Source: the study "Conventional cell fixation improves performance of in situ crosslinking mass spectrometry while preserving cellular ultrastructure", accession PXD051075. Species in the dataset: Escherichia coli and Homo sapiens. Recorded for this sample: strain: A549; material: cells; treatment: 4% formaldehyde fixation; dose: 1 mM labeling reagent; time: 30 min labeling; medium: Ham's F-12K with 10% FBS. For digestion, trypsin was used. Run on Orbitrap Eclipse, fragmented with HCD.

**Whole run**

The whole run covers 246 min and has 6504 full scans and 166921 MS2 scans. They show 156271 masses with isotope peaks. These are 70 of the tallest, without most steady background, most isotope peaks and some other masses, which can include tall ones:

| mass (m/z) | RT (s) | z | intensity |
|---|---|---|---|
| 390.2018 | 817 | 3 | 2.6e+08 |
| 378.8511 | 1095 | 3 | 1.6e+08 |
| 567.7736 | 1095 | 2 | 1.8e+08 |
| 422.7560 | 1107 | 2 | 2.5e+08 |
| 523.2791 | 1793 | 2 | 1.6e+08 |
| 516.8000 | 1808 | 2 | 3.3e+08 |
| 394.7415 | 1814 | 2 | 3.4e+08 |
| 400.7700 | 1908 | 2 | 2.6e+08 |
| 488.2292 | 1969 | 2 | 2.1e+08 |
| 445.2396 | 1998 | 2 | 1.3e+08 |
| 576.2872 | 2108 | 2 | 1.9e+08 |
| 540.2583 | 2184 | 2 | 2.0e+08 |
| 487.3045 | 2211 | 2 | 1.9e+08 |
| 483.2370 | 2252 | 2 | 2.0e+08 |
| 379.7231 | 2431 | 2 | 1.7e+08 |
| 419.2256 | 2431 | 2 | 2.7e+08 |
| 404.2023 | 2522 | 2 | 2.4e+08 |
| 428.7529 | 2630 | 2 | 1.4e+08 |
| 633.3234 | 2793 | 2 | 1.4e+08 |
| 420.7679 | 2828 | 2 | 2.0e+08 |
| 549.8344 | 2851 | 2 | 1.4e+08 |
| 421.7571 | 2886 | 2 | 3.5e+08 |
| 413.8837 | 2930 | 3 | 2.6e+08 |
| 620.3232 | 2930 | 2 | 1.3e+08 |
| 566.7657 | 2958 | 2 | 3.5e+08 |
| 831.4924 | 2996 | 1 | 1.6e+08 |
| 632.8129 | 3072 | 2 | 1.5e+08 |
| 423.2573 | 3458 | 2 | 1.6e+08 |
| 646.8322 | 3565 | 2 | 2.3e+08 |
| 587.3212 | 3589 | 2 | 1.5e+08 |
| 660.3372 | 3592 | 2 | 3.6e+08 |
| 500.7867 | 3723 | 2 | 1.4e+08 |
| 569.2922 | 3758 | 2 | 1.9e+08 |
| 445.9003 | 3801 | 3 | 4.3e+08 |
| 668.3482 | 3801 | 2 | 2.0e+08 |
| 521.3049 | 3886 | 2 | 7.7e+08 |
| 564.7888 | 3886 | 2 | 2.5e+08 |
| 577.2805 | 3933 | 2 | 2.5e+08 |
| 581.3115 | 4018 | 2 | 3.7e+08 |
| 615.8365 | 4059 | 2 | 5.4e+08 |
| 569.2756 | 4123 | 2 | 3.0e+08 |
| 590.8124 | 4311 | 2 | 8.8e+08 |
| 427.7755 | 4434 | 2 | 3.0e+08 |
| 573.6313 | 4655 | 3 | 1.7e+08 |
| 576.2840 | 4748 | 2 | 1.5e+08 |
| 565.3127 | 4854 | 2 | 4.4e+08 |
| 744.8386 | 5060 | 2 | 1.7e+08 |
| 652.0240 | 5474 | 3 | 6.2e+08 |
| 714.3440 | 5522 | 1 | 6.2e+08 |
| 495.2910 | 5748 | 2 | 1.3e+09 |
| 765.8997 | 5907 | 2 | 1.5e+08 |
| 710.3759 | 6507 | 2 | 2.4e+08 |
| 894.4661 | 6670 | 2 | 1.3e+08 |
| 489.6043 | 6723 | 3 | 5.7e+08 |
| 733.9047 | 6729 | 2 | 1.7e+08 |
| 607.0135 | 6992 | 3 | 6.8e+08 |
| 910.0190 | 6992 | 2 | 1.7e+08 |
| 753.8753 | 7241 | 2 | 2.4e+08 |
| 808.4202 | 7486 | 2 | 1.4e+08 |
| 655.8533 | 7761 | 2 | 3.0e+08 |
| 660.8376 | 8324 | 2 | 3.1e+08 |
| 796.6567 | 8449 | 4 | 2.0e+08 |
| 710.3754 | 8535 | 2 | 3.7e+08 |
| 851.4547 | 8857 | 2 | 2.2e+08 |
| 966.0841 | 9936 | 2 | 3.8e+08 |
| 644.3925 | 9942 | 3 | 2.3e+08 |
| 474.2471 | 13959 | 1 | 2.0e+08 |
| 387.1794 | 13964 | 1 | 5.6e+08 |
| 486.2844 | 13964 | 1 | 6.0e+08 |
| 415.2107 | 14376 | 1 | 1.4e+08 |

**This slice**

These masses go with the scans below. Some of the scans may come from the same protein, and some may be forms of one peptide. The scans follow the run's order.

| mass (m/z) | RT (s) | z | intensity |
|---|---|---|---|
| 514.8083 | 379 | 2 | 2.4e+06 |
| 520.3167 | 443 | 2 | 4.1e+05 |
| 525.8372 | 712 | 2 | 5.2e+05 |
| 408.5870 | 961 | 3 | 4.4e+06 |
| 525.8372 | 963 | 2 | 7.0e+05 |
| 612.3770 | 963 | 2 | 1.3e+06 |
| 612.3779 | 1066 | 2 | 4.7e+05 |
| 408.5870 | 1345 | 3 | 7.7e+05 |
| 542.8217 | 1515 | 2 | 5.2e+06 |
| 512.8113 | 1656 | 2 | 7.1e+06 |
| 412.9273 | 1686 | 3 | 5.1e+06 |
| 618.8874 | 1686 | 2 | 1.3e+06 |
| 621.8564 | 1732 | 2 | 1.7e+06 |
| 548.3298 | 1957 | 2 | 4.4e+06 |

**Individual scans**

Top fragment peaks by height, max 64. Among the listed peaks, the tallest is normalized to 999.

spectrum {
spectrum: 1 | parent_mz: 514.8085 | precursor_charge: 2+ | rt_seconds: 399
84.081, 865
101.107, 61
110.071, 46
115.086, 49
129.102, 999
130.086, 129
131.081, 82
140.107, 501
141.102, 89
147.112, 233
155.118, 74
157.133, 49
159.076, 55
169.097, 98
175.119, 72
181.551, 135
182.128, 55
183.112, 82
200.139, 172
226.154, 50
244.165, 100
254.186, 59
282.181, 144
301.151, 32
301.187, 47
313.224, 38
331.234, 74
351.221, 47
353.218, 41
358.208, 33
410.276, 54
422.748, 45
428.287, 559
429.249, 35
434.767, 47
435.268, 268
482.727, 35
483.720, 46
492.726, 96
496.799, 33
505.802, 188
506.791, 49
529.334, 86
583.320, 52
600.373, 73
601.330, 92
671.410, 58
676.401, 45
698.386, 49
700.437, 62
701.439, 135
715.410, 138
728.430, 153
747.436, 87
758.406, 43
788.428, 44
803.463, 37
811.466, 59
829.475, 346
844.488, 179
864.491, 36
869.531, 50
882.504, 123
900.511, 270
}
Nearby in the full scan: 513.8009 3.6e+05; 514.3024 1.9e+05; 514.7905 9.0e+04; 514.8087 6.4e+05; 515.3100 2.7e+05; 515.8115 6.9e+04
Peak identities:
* 84.081 = immonium K-NH3
* 101.107 = a1
* 129.102 = y1-H2O
* 130.086 = y1-NH3
* 147.112 = y1
* 182.128 = b2-H2O
* 183.112 = b2-NH3
* 200.139 = b2
* 301.151 = internal-ATGA
* 301.187 = b3
* 313.224 = y2-H2O
* 331.234 = y2
* 358.208 = b4
* 410.276 = y3-H2O
* 428.287 = y3
* 429.249 = b5
* 505.802 = p-H2O(2+)
* 529.334 = y4
* 583.320 = b7-H2O
* 600.373 = y5
* 601.330 = b7
* 671.410 = y6
* 698.386 = b8
* 728.430 = y7
* 811.466 = y8-H2O
* 829.475 = y8
* 864.491 = b9-H2O
* 882.504 = b9
* 900.511 = y9
Proposed peptide: KATGAATPK[Propionyl]K
Confidence: 90%
Protein: Histone H1.4 (H1-4, P10412)

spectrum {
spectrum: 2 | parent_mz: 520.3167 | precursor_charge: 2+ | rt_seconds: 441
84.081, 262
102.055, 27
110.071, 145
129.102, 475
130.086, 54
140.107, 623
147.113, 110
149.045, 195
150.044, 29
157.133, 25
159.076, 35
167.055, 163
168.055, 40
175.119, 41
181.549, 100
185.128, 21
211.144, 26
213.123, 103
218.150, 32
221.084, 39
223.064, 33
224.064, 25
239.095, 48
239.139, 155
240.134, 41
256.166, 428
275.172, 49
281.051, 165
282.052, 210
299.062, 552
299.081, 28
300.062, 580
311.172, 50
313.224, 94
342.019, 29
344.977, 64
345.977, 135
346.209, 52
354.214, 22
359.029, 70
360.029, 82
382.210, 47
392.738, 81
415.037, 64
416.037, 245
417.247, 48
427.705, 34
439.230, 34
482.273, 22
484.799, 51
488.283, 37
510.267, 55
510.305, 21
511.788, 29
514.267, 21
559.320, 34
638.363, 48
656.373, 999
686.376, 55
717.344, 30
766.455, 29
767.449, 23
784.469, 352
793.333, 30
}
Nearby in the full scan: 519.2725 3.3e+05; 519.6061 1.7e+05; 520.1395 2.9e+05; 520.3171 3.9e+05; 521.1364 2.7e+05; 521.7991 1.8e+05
Peak identities:
* 84.081 = immonium K-NH3
* 129.102 = y1-H2O
* 130.086 = y1-NH3
* 147.113 = y1
* 218.150 = y2
* 239.139 = b2-NH3
* 240.134 = internal-PAA
* 256.166 = b2
* 275.172 = y3
* 311.172 = internal-PAAA
* 346.209 = y4
* 382.210 = internal-PAAAA
* 392.738 = y9(2+)
* 417.247 = y5
* 439.230 = internal-PAAAAG
* 484.799 = y10(2+)
* 488.283 = y6
* 559.320 = y7
* 656.373 = y8
* 767.449 = y9-NH3
* 784.469 = y9
Proposed peptide: AK[Propionyl]KPAAAAGAK
Confidence: 90%
Protein: Histone H1.4 (H1-4, P10412)

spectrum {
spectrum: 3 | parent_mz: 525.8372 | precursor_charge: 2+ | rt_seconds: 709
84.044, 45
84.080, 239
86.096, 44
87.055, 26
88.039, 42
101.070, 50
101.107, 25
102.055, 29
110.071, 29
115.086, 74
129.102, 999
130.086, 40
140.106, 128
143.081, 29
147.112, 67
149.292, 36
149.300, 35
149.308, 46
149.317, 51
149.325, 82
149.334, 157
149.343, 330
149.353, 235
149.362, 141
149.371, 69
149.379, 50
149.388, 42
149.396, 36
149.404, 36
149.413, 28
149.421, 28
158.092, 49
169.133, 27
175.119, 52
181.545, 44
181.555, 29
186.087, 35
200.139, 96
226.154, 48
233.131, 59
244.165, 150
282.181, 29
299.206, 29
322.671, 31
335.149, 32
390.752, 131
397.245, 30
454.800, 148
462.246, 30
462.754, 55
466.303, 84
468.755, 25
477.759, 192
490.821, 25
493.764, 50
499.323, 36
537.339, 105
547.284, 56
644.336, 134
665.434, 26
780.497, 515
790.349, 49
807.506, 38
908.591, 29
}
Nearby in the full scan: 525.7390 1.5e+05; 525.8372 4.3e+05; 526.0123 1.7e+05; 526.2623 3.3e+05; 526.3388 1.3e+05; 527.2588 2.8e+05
Peak identities:
* 84.080 = immonium K-NH3
* 101.107 = immonium K
* 115.086 = a2
* 129.102 = y1-H2O
* 130.086 = y1-NH3
* 143.081 = b2
* 147.112 = y1
* 226.154 = y2-H2O
* 244.165 = y2
* 390.752 = y6(2+)
* 454.800 = y7(2+)
* 466.303 = internal-PK[Propionyl]K[Propionyl]
* 499.323 = y4
* 537.339 = internal-PK[Propionyl]K[Propionyl]A
* 780.497 = y6
* 807.506 = b7
* 908.591 = y7
Proposed peptide: AAKPK[Propionyl]K[Propionyl]APK
Confidence: 90%
Protein: Histone H1.4 (H1-4, P10412)

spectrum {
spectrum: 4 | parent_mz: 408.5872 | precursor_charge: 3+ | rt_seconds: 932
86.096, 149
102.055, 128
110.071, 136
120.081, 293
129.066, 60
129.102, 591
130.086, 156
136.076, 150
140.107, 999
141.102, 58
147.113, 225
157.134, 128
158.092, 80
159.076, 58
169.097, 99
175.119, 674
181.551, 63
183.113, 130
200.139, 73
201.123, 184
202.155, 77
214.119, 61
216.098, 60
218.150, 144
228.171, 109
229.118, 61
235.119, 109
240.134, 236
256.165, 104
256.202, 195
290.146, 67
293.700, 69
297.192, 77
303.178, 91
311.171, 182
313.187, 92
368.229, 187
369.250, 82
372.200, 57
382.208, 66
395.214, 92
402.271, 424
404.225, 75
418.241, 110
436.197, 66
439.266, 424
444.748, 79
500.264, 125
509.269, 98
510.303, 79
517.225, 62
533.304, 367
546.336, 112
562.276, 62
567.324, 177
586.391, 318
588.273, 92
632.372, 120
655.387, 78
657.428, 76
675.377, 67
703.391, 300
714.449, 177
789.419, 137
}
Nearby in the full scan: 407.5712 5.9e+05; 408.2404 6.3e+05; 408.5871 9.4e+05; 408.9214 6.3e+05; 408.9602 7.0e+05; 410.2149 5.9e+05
Peak identities:
* 129.102 = y1-H2O
* 130.086 = y1-NH3
* 147.113 = y1
* 200.139 = y2-H2O
* 201.123 = y2-NH3
* 214.119 = internal-AAA
* 218.150 = y2
* 240.134 = internal-PAA
* 293.700 = y4(2+)
* 297.192 = b3
* 311.171 = b8-NH3(2+)
* 313.187 = internal-GAK[Propionyl]
* 368.229 = b4
* 382.208 = internal-PAAAA
* 402.271 = y3
* 439.266 = b5
* 510.303 = b6
* 567.324 = b7
* 586.391 = y4
* 657.428 = y5
* 714.449 = y6
Proposed peptide: KPAAAAGAK[Propionyl]K[Propionyl]AK
Confidence: 90%
Protein: Histone H1.4 (H1-4, P10412)

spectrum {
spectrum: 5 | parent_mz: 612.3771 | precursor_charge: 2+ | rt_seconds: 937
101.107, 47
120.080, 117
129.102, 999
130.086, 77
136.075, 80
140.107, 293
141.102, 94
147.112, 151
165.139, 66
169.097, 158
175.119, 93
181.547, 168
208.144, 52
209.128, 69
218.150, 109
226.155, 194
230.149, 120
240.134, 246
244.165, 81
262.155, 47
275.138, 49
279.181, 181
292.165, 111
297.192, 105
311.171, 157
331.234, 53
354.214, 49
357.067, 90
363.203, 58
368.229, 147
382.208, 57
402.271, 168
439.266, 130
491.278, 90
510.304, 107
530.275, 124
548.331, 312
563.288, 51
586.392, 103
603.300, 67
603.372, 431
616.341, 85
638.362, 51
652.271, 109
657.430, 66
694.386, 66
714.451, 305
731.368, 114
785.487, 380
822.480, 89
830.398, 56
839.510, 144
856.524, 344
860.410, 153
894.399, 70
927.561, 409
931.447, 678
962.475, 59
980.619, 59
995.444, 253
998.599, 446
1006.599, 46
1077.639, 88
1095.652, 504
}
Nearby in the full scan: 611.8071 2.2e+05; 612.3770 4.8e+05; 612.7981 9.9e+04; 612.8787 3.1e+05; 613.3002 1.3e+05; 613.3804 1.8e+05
Same neutral mass as scan 4, at another charge and at about the same time. Recurring here: scan 4's b5, b6, y1, y2, y3, y4, y5 and y6.
Peak identities:
* 101.107 = a1
* 129.102 = y1-H2O
* 130.086 = y1-NH3
* 141.102 = internal-PA-CO
* 147.112 = y1
* 169.097 = internal-PA
* 208.144 = b2-H2O
* 209.128 = b2-NH3
* 218.150 = y2
* 226.155 = b2
* 240.134 = internal-PAA
* 279.181 = b3-H2O
* 297.192 = b3
* 311.171 = b8-NH3(2+)
* 368.229 = b4
* 382.208 = internal-PAAAA
* 402.271 = y3
* 439.266 = b5
* 510.304 = b6
* 548.331 = y11(2+)
* 586.392 = y4
* 603.372 = p-H2O(2+)
* 638.362 = b8
* 657.430 = y5
* 714.451 = y6
* 785.487 = y7
* 822.480 = b9
* 856.524 = y8
* 927.561 = y9
* 998.599 = y10
* 1006.599 = b10
* 1077.639 = b11
* 1095.652 = y11
Proposed peptide: KPAAAAGAK[Propionyl]K[Propionyl]AK
Confidence: 90%
Protein: Histone H1.4 (H1-4, P10412)

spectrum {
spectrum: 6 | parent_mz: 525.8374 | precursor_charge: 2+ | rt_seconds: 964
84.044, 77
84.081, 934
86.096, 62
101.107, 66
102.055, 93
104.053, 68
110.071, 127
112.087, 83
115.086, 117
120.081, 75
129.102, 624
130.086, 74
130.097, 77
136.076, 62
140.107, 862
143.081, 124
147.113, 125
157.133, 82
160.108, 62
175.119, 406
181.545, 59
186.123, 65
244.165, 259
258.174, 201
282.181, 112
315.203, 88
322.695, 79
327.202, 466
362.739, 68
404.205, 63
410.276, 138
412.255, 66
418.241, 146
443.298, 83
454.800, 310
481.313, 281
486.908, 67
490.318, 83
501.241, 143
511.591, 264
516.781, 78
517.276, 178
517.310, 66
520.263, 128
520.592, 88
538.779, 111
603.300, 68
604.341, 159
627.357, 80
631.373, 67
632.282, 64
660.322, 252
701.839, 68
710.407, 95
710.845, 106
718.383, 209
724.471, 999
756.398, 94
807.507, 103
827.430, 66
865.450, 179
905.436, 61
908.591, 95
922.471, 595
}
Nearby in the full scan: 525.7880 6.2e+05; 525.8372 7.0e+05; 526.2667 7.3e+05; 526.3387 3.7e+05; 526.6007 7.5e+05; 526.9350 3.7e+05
The same precursor as scan 3, but 4 min later. A modification may sit on another residue here, which would move the fragments between the two sites. Shared peaks include scan 3's b2, b7, y1, y2, y7 and y7(2+).
Peak identities:
* 84.081 = immonium K-NH3
* 101.107 = immonium K
* 115.086 = a2
* 129.102 = y1-H2O
* 130.086 = y1-NH3
* 143.081 = b2
* 147.113 = y1
* 244.165 = y2
* 315.203 = y3
* 327.202 = b3
* 362.739 = y6(2+)
* 410.276 = internal-PK[Propionyl]K
* 443.298 = y4
* 454.800 = y7(2+)
* 481.313 = internal-PK[Propionyl]KA
* 490.318 = y8(2+)
* 724.471 = y6
* 807.507 = b7
* 908.591 = y7
Proposed peptide: AAK[Propionyl]PK[Propionyl]KAPK
Confidence: 85%
Other candidates: none of these (15%)
Protein: Histone H1.4 (H1-4, P10412)

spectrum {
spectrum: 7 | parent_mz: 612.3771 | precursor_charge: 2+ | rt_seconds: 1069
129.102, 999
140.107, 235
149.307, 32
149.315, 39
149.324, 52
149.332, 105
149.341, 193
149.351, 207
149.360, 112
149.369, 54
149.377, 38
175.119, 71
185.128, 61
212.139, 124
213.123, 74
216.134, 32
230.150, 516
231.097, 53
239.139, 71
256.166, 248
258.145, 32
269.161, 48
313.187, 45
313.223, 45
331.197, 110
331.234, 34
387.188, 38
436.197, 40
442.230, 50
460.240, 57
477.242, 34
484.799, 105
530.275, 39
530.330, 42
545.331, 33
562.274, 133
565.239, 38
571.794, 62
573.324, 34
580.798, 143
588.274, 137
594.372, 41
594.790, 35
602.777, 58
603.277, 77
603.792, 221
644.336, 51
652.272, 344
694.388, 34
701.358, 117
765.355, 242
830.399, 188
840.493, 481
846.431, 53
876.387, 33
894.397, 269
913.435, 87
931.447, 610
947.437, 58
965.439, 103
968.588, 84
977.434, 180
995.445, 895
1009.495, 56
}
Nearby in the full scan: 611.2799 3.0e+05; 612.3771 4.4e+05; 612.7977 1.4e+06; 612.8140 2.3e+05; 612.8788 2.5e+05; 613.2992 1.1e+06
Peak identities:
* 129.102 = y1-H2O
* 239.139 = b2-NH3
* 256.166 = b2
* 313.223 = y2-H2O
* 331.234 = y2
* 484.799 = y10(2+)
* 530.330 = y5
* 840.493 = y9
* 968.588 = y10
Proposed peptide: AK[Propionyl]KPAAAAGAK[Propionyl]K
Confidence: 35%
Other candidates: AK[Propionyl]KPAAAAGAKK[Propionyl] (5%); none of these (60%)
Protein: Histone H1.4 (H1-4, P10412), if the peptide is right

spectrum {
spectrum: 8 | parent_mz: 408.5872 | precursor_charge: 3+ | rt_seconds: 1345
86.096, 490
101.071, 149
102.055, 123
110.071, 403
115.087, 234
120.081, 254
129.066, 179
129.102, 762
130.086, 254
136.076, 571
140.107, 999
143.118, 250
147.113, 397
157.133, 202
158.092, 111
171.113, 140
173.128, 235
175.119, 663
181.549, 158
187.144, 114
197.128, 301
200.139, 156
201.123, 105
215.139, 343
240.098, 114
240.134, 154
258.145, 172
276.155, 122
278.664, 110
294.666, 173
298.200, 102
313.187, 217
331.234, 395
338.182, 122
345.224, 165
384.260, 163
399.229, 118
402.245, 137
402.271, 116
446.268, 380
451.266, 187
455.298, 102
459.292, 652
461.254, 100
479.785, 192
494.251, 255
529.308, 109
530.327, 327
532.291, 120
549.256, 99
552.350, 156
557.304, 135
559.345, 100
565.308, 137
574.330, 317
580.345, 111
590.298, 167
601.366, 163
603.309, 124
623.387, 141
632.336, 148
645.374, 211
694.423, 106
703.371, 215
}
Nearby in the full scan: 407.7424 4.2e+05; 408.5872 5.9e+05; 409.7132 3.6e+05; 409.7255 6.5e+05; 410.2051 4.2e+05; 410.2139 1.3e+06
Compared with scan 2, the neutral mass is about 184.12 Da heavier. The peaks in common include scan 2's y1. Moved by the same mass: scan 2's y2 to 402.271 (y3 here), y3 to 459.292 (y4 here), y4 to 530.327 (y5 here), y5 to 601.366 (y6 here).
Peak identities:
* 129.102 = y1-H2O
* 130.086 = y1-NH3
* 147.113 = y1
* 200.139 = b2
* 240.134 = internal-PAA
* 313.187 = internal-GAK[Propionyl]
* 331.234 = y2
* 384.260 = b3
* 402.271 = y3
* 459.292 = y4
* 530.327 = y5
* 552.350 = b5
* 601.366 = y6
* 623.387 = b6
* 694.423 = b7
Proposed peptide: AKK[Propionyl]PAAAAGAK[Propionyl]K
Confidence: 80%
Other candidates: AK[Propionyl]KPAAAAGAK[Propionyl]K (5%)
Protein: Histone H1.4 (H1-4, P10412)

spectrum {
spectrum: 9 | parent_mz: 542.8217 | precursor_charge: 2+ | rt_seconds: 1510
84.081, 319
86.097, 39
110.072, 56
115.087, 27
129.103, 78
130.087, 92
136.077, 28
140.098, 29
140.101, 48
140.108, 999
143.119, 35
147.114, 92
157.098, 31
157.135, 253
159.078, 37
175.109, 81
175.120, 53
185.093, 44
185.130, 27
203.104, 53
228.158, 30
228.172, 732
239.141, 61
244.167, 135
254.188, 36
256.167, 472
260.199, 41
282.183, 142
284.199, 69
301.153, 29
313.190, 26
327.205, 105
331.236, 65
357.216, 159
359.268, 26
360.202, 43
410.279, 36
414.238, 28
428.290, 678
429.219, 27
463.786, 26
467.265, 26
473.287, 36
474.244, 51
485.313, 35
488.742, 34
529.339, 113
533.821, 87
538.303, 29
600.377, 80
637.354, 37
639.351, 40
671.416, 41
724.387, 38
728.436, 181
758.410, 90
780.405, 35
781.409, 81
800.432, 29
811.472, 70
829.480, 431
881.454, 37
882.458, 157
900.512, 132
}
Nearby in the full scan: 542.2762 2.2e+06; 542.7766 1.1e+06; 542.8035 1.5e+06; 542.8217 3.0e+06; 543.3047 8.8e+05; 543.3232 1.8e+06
Against scan 1, this peptide measures about 56.03 Da heavier. The peaks in common include that scan's y1, y2, y3, y4, y5, y6, y7 and y8. Shifted by that mass: scan 1's b2 to 256.167, b3 to 357.216, b4 to 414.238.
Peak identities:
* 84.081 = immonium K-NH3
* 129.103 = y1-H2O
* 130.087 = y1-NH3
* 147.114 = y1
* 157.135 = a1
* 159.078 = internal-TG
* 228.172 = a2
* 239.141 = b2-NH3
* 254.188 = internal-PK[Propionyl]-CO
* 256.167 = b2
* 282.183 = internal-PK[Propionyl]
* 301.153 = internal-ATGA
* 327.205 = y6-H2O(2+)
* 331.236 = y2
* 357.216 = b3
* 410.279 = y3-H2O
* 414.238 = b4
* 428.290 = y3
* 467.265 = b5-H2O
* 529.339 = y4
* 533.821 = p-H2O(2+)
* 538.303 = b6-H2O
* 600.377 = y5
* 639.351 = b7-H2O
* 671.416 = y6
* 728.436 = y7
* 811.472 = y8-H2O
* 829.480 = y8
Proposed peptide: K[Propionyl]ATGAATPK[Propionyl]K
Confidence: 85%
Other candidates: none of these (15%)
Protein: Histone H1.4 (H1-4, P10412)

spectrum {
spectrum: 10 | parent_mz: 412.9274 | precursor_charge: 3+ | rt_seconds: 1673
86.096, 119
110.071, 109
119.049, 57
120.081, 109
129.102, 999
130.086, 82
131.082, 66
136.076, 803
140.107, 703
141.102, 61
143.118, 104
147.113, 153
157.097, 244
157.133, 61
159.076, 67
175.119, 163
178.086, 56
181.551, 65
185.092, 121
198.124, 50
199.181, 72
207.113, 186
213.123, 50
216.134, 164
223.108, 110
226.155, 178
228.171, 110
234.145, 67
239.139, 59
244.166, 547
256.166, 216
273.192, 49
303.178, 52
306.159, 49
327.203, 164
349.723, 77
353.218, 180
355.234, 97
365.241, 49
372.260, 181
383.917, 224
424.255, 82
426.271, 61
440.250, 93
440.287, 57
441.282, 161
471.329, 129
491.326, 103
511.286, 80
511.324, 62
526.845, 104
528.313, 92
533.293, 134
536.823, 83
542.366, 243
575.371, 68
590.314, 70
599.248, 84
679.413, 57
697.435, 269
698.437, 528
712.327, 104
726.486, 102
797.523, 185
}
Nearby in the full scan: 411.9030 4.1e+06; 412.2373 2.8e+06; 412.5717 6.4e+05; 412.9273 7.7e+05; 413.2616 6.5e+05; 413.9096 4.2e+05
Peak identities:
* 129.102 = y1-H2O
* 130.086 = y1-NH3
* 147.113 = y1
* 157.097 = a2
* 185.092 = b2
* 226.155 = y2-H2O
* 244.166 = y2
* 327.203 = internal-AK[Propionyl]A
* 353.218 = internal-PAK[Propionyl]
* 355.234 = y3-NH3
* 372.260 = y3
* 383.917 = y10(3+)
* 424.255 = b8-H2O(2+)
* 426.271 = internal-AK[Propionyl]AV
* 440.250 = b4
* 440.287 = internal-K[Propionyl]AK[Propionyl]
* 471.329 = y4
* 491.326 = y8(2+)
* 511.286 = b5
* 511.324 = internal-AK[Propionyl]AK[Propionyl]
* 526.845 = y9(2+)
* 542.366 = y5
* 575.371 = y10(2+)
* 679.413 = internal-PAK[Propionyl]AK[Propionyl]A
* 726.486 = y6
* 797.523 = y7
Proposed peptide: SPAK[Propionyl]AK[Propionyl]AVKPK
Confidence: 90%
Protein: Histone H1.4 (H1-4, P10412) (or a close relative)

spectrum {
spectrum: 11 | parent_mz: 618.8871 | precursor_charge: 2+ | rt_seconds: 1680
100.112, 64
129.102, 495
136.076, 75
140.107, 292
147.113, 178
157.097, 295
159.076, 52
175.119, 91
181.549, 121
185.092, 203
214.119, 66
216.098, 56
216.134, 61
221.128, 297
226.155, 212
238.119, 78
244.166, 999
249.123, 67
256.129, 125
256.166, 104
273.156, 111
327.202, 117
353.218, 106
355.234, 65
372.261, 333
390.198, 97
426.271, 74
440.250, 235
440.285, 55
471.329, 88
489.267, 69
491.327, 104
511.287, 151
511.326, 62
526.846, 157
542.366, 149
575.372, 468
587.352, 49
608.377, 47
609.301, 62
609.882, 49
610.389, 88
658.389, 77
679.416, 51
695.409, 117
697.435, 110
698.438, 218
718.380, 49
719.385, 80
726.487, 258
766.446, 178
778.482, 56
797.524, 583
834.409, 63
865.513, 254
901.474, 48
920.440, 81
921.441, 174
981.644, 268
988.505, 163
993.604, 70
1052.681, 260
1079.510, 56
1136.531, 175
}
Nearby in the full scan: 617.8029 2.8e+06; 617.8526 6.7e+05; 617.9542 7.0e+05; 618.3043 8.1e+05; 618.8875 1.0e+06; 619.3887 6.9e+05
The same neutral mass as scan 10, in a different charge state and at about the same time. The peaks in common include scan 10's y3, y4, y5, y6, y7, y8(2+), y9(2+) and y10(2+).
Peak identities:
* 129.102 = y1-H2O
* 147.113 = y1
* 157.097 = a2
* 185.092 = b2
* 226.155 = y2-H2O
* 238.119 = b3-H2O
* 244.166 = y2
* 256.129 = b3
* 256.166 = internal-AK[Propionyl]
* 327.202 = internal-AK[Propionyl]A
* 353.218 = internal-PAK[Propionyl]
* 355.234 = y3-NH3
* 372.261 = y3
* 426.271 = internal-AK[Propionyl]AV
* 440.250 = b4
* 440.285 = internal-K[Propionyl]AK[Propionyl]
* 471.329 = y4
* 491.327 = y8(2+)
* 511.287 = b5
* 511.326 = internal-AK[Propionyl]AK[Propionyl]
* 526.846 = y9(2+)
* 542.366 = y5
* 575.372 = y10(2+)
* 608.377 = internal-PAK[Propionyl]AK[Propionyl]
* 609.882 = p-H2O(2+)
* 679.416 = internal-PAK[Propionyl]AK[Propionyl]A
* 695.409 = b6
* 726.487 = y6
* 766.446 = b7
* 797.524 = y7
* 865.513 = b8
* 981.644 = y8
* 993.604 = b9
* 1052.681 = y9
Proposed peptide: SPAK[Propionyl]AK[Propionyl]AVKPK
Confidence: 90%
Protein: Histone H1.4 (H1-4, P10412) (or a close relative)

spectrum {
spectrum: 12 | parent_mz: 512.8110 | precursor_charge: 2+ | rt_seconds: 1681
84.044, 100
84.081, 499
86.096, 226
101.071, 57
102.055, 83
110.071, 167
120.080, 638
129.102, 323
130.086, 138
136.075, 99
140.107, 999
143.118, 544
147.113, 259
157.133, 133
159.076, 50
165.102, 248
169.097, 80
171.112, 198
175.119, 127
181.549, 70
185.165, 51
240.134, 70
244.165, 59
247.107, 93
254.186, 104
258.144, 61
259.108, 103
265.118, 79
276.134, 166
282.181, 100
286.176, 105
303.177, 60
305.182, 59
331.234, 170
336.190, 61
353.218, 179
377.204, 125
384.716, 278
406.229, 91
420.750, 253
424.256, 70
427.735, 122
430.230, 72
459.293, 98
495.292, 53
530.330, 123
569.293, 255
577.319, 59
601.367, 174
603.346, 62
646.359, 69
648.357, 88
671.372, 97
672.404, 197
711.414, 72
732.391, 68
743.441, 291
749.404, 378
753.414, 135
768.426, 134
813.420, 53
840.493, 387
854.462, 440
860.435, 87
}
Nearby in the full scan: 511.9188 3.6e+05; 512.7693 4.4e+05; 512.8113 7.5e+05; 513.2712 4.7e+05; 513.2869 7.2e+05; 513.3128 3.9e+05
Peak identities:
* 84.081 = immonium K-NH3
* 129.102 = y1-H2O
* 130.086 = y1-NH3
* 147.113 = y1
* 157.133 = a1
* 240.134 = internal-PAA
* 254.186 = a2
* 282.181 = b2
* 303.177 = b7-H2O(2+)
* 331.234 = y2
* 336.190 = b3-NH3
* 353.218 = b3
* 420.750 = y9(2+)
* 424.256 = b4
* 459.293 = y4
* 495.292 = b5
* 530.330 = y5
* 601.367 = y6
* 672.404 = y7
* 743.441 = y8
* 840.493 = y9
Proposed peptide: K[Propionyl]PAAAAGAK[Propionyl]K
Confidence: 85%
Other candidates: [Propionyl]-KPAAAAGAK[Propionyl]K (5%)
Protein: Histone H1.4 (H1-4, P10412)

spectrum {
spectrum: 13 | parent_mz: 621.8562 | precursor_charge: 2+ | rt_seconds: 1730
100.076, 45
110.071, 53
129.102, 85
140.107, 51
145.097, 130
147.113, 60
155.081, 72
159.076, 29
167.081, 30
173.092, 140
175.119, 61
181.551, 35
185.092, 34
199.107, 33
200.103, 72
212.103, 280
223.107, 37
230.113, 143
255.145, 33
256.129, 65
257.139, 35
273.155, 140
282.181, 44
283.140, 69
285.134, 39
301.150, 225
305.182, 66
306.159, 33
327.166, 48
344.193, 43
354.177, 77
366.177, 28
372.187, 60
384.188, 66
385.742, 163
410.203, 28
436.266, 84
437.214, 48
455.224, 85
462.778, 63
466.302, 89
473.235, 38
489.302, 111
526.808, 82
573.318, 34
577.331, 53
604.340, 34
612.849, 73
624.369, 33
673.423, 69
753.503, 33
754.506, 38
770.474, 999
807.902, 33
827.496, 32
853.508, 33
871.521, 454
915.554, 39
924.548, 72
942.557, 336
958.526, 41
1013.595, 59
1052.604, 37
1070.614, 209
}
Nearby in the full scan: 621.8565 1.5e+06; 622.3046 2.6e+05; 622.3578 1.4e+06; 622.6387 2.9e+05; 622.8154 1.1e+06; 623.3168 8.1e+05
Peak identities:
* 129.102 = y1-H2O
* 145.097 = a2
* 147.113 = y1
* 155.081 = b2-H2O
* 159.076 = internal-TG
* 173.092 = b2
* 199.107 = internal-TP
* 200.103 = internal-GAA
* 212.103 = b3-H2O
* 230.113 = b3
* 273.155 = a4
* 282.181 = internal-PK[Propionyl]
* 283.140 = b4-H2O
* 301.150 = b4
* 305.182 = y3
* 344.193 = a5
* 354.177 = b5-H2O
* 372.187 = b5
* 385.742 = y6(2+)
* 436.266 = y7(2+)
* 455.224 = b6-H2O
* 462.778 = y8-H2O(2+)
* 466.302 = internal-PK[Propionyl]K[Propionyl]
* 473.235 = b6
* 489.302 = y4
* 526.808 = y10-H2O(2+)
* 577.331 = y11-H2O(2+)
* 612.849 = p-H2O(2+)
* 624.369 = internal-PK[Propionyl]K[Propionyl]SA
* 673.423 = y5
* 770.474 = y6
* 853.508 = y7-H2O
* 871.521 = y7
* 924.548 = y8-H2O
* 942.557 = y8
* 1013.595 = y9
* 1052.604 = y10-H2O
* 1070.614 = y10
Proposed peptide: ATGAATPK[Propionyl]K[Propionyl]SAK
Confidence: 90%
Protein: Histone H1.4 (H1-4, P10412)

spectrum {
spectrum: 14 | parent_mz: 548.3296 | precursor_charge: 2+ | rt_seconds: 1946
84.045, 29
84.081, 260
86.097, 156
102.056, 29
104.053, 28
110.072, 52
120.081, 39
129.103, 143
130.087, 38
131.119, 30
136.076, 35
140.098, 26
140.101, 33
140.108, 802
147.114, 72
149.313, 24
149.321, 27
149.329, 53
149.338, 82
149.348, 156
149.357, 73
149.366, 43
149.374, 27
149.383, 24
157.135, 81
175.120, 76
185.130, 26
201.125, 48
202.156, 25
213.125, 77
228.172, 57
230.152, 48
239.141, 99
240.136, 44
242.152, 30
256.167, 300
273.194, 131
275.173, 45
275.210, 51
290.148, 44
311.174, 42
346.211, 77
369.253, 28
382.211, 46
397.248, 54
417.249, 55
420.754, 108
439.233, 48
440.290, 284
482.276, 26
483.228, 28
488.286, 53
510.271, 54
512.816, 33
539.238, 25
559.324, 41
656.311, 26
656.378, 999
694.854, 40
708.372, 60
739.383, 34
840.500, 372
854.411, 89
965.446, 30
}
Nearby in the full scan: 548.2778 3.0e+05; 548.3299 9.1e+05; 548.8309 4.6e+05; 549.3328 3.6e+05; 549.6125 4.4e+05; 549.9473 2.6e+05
Compared with scan 2, the neutral mass is about 56.03 Da heavier. Shared peaks include scan 2's b2, y1, y3, y4, y5, y6, y7 and y8. Shifted by that mass, divided by the ion's charge: scan 2's y9 to 840.500, y9(2+) to 420.754, y10(2+) to 512.816.
Peak identities:
* 84.081 = immonium K-NH3
* 129.103 = y1-H2O
* 130.087 = y1-NH3
* 147.114 = y1
* 201.125 = y2-NH3
* 228.172 = a2
* 239.141 = b2-NH3
* 240.136 = internal-PAA
* 256.167 = b2
* 275.173 = y3
* 311.174 = internal-PAAA
* 346.211 = y4
* 369.253 = internal-K[Propionyl]K[Propionyl]
* 382.211 = internal-PAAAA
* 417.249 = y5
* 420.754 = y9(2+)
* 439.233 = internal-PAAAAG
* 440.290 = b3
* 488.286 = y6
* 512.816 = y10(2+)
* 559.324 = y7
* 656.378 = y8
* 840.500 = y9
Proposed peptide: AK[Propionyl]K[Propionyl]PAAAAGAK
Confidence: 90%
Protein: Histone H1.4 (H1-4, P10412)

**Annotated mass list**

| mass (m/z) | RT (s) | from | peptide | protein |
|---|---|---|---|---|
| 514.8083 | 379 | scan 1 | KATGAATPK[Propionyl]K | H1-4 |
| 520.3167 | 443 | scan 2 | AK[Propionyl]KPAAAAGAK | H1-4 |
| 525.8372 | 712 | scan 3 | AAKPK[Propionyl]K[Propionyl]APK | H1-4 |
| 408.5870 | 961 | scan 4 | KPAAAAGAK[Propionyl]K[Propionyl]AK | H1-4 |
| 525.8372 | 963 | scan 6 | AAK[Propionyl]PK[Propionyl]KAPK | H1-4 |
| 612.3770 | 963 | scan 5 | KPAAAAGAK[Propionyl]K[Propionyl]AK | H1-4 |
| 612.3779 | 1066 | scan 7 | AK[Propionyl]KPAAAAGAK[Propionyl]K (only a guess) | H1-4, if the peptide is right |
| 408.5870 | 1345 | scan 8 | AKK[Propionyl]PAAAAGAK[Propionyl]K (site uncertain) | H1-4 |
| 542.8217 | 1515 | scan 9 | K[Propionyl]ATGAATPK[Propionyl]K | H1-4 |
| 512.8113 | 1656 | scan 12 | K[Propionyl]PAAAAGAK[Propionyl]K (site uncertain) | H1-4 |
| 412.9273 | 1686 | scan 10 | SPAK[Propionyl]AK[Propionyl]AVKPK | H1-4 (or a close relative) |
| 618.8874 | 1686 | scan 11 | SPAK[Propionyl]AK[Propionyl]AVKPK | H1-4 (or a close relative) |
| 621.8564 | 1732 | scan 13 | ATGAATPK[Propionyl]K[Propionyl]SAK | H1-4 |
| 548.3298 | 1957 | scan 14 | AK[Propionyl]K[Propionyl]PAAAAGAK | H1-4 |

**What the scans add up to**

- Scans 1, 2, 3, 4, 5, 6, 8, 9, 10, 11, 12, 13 and 14: 8 peptides of Histone H1.4 (H1-4, P10412). These scans cover residues 140-152, 158-171 and 178-197 of its 219 residues. 1 of the peptides could also come from a close relative. Scan 7 may belong here too.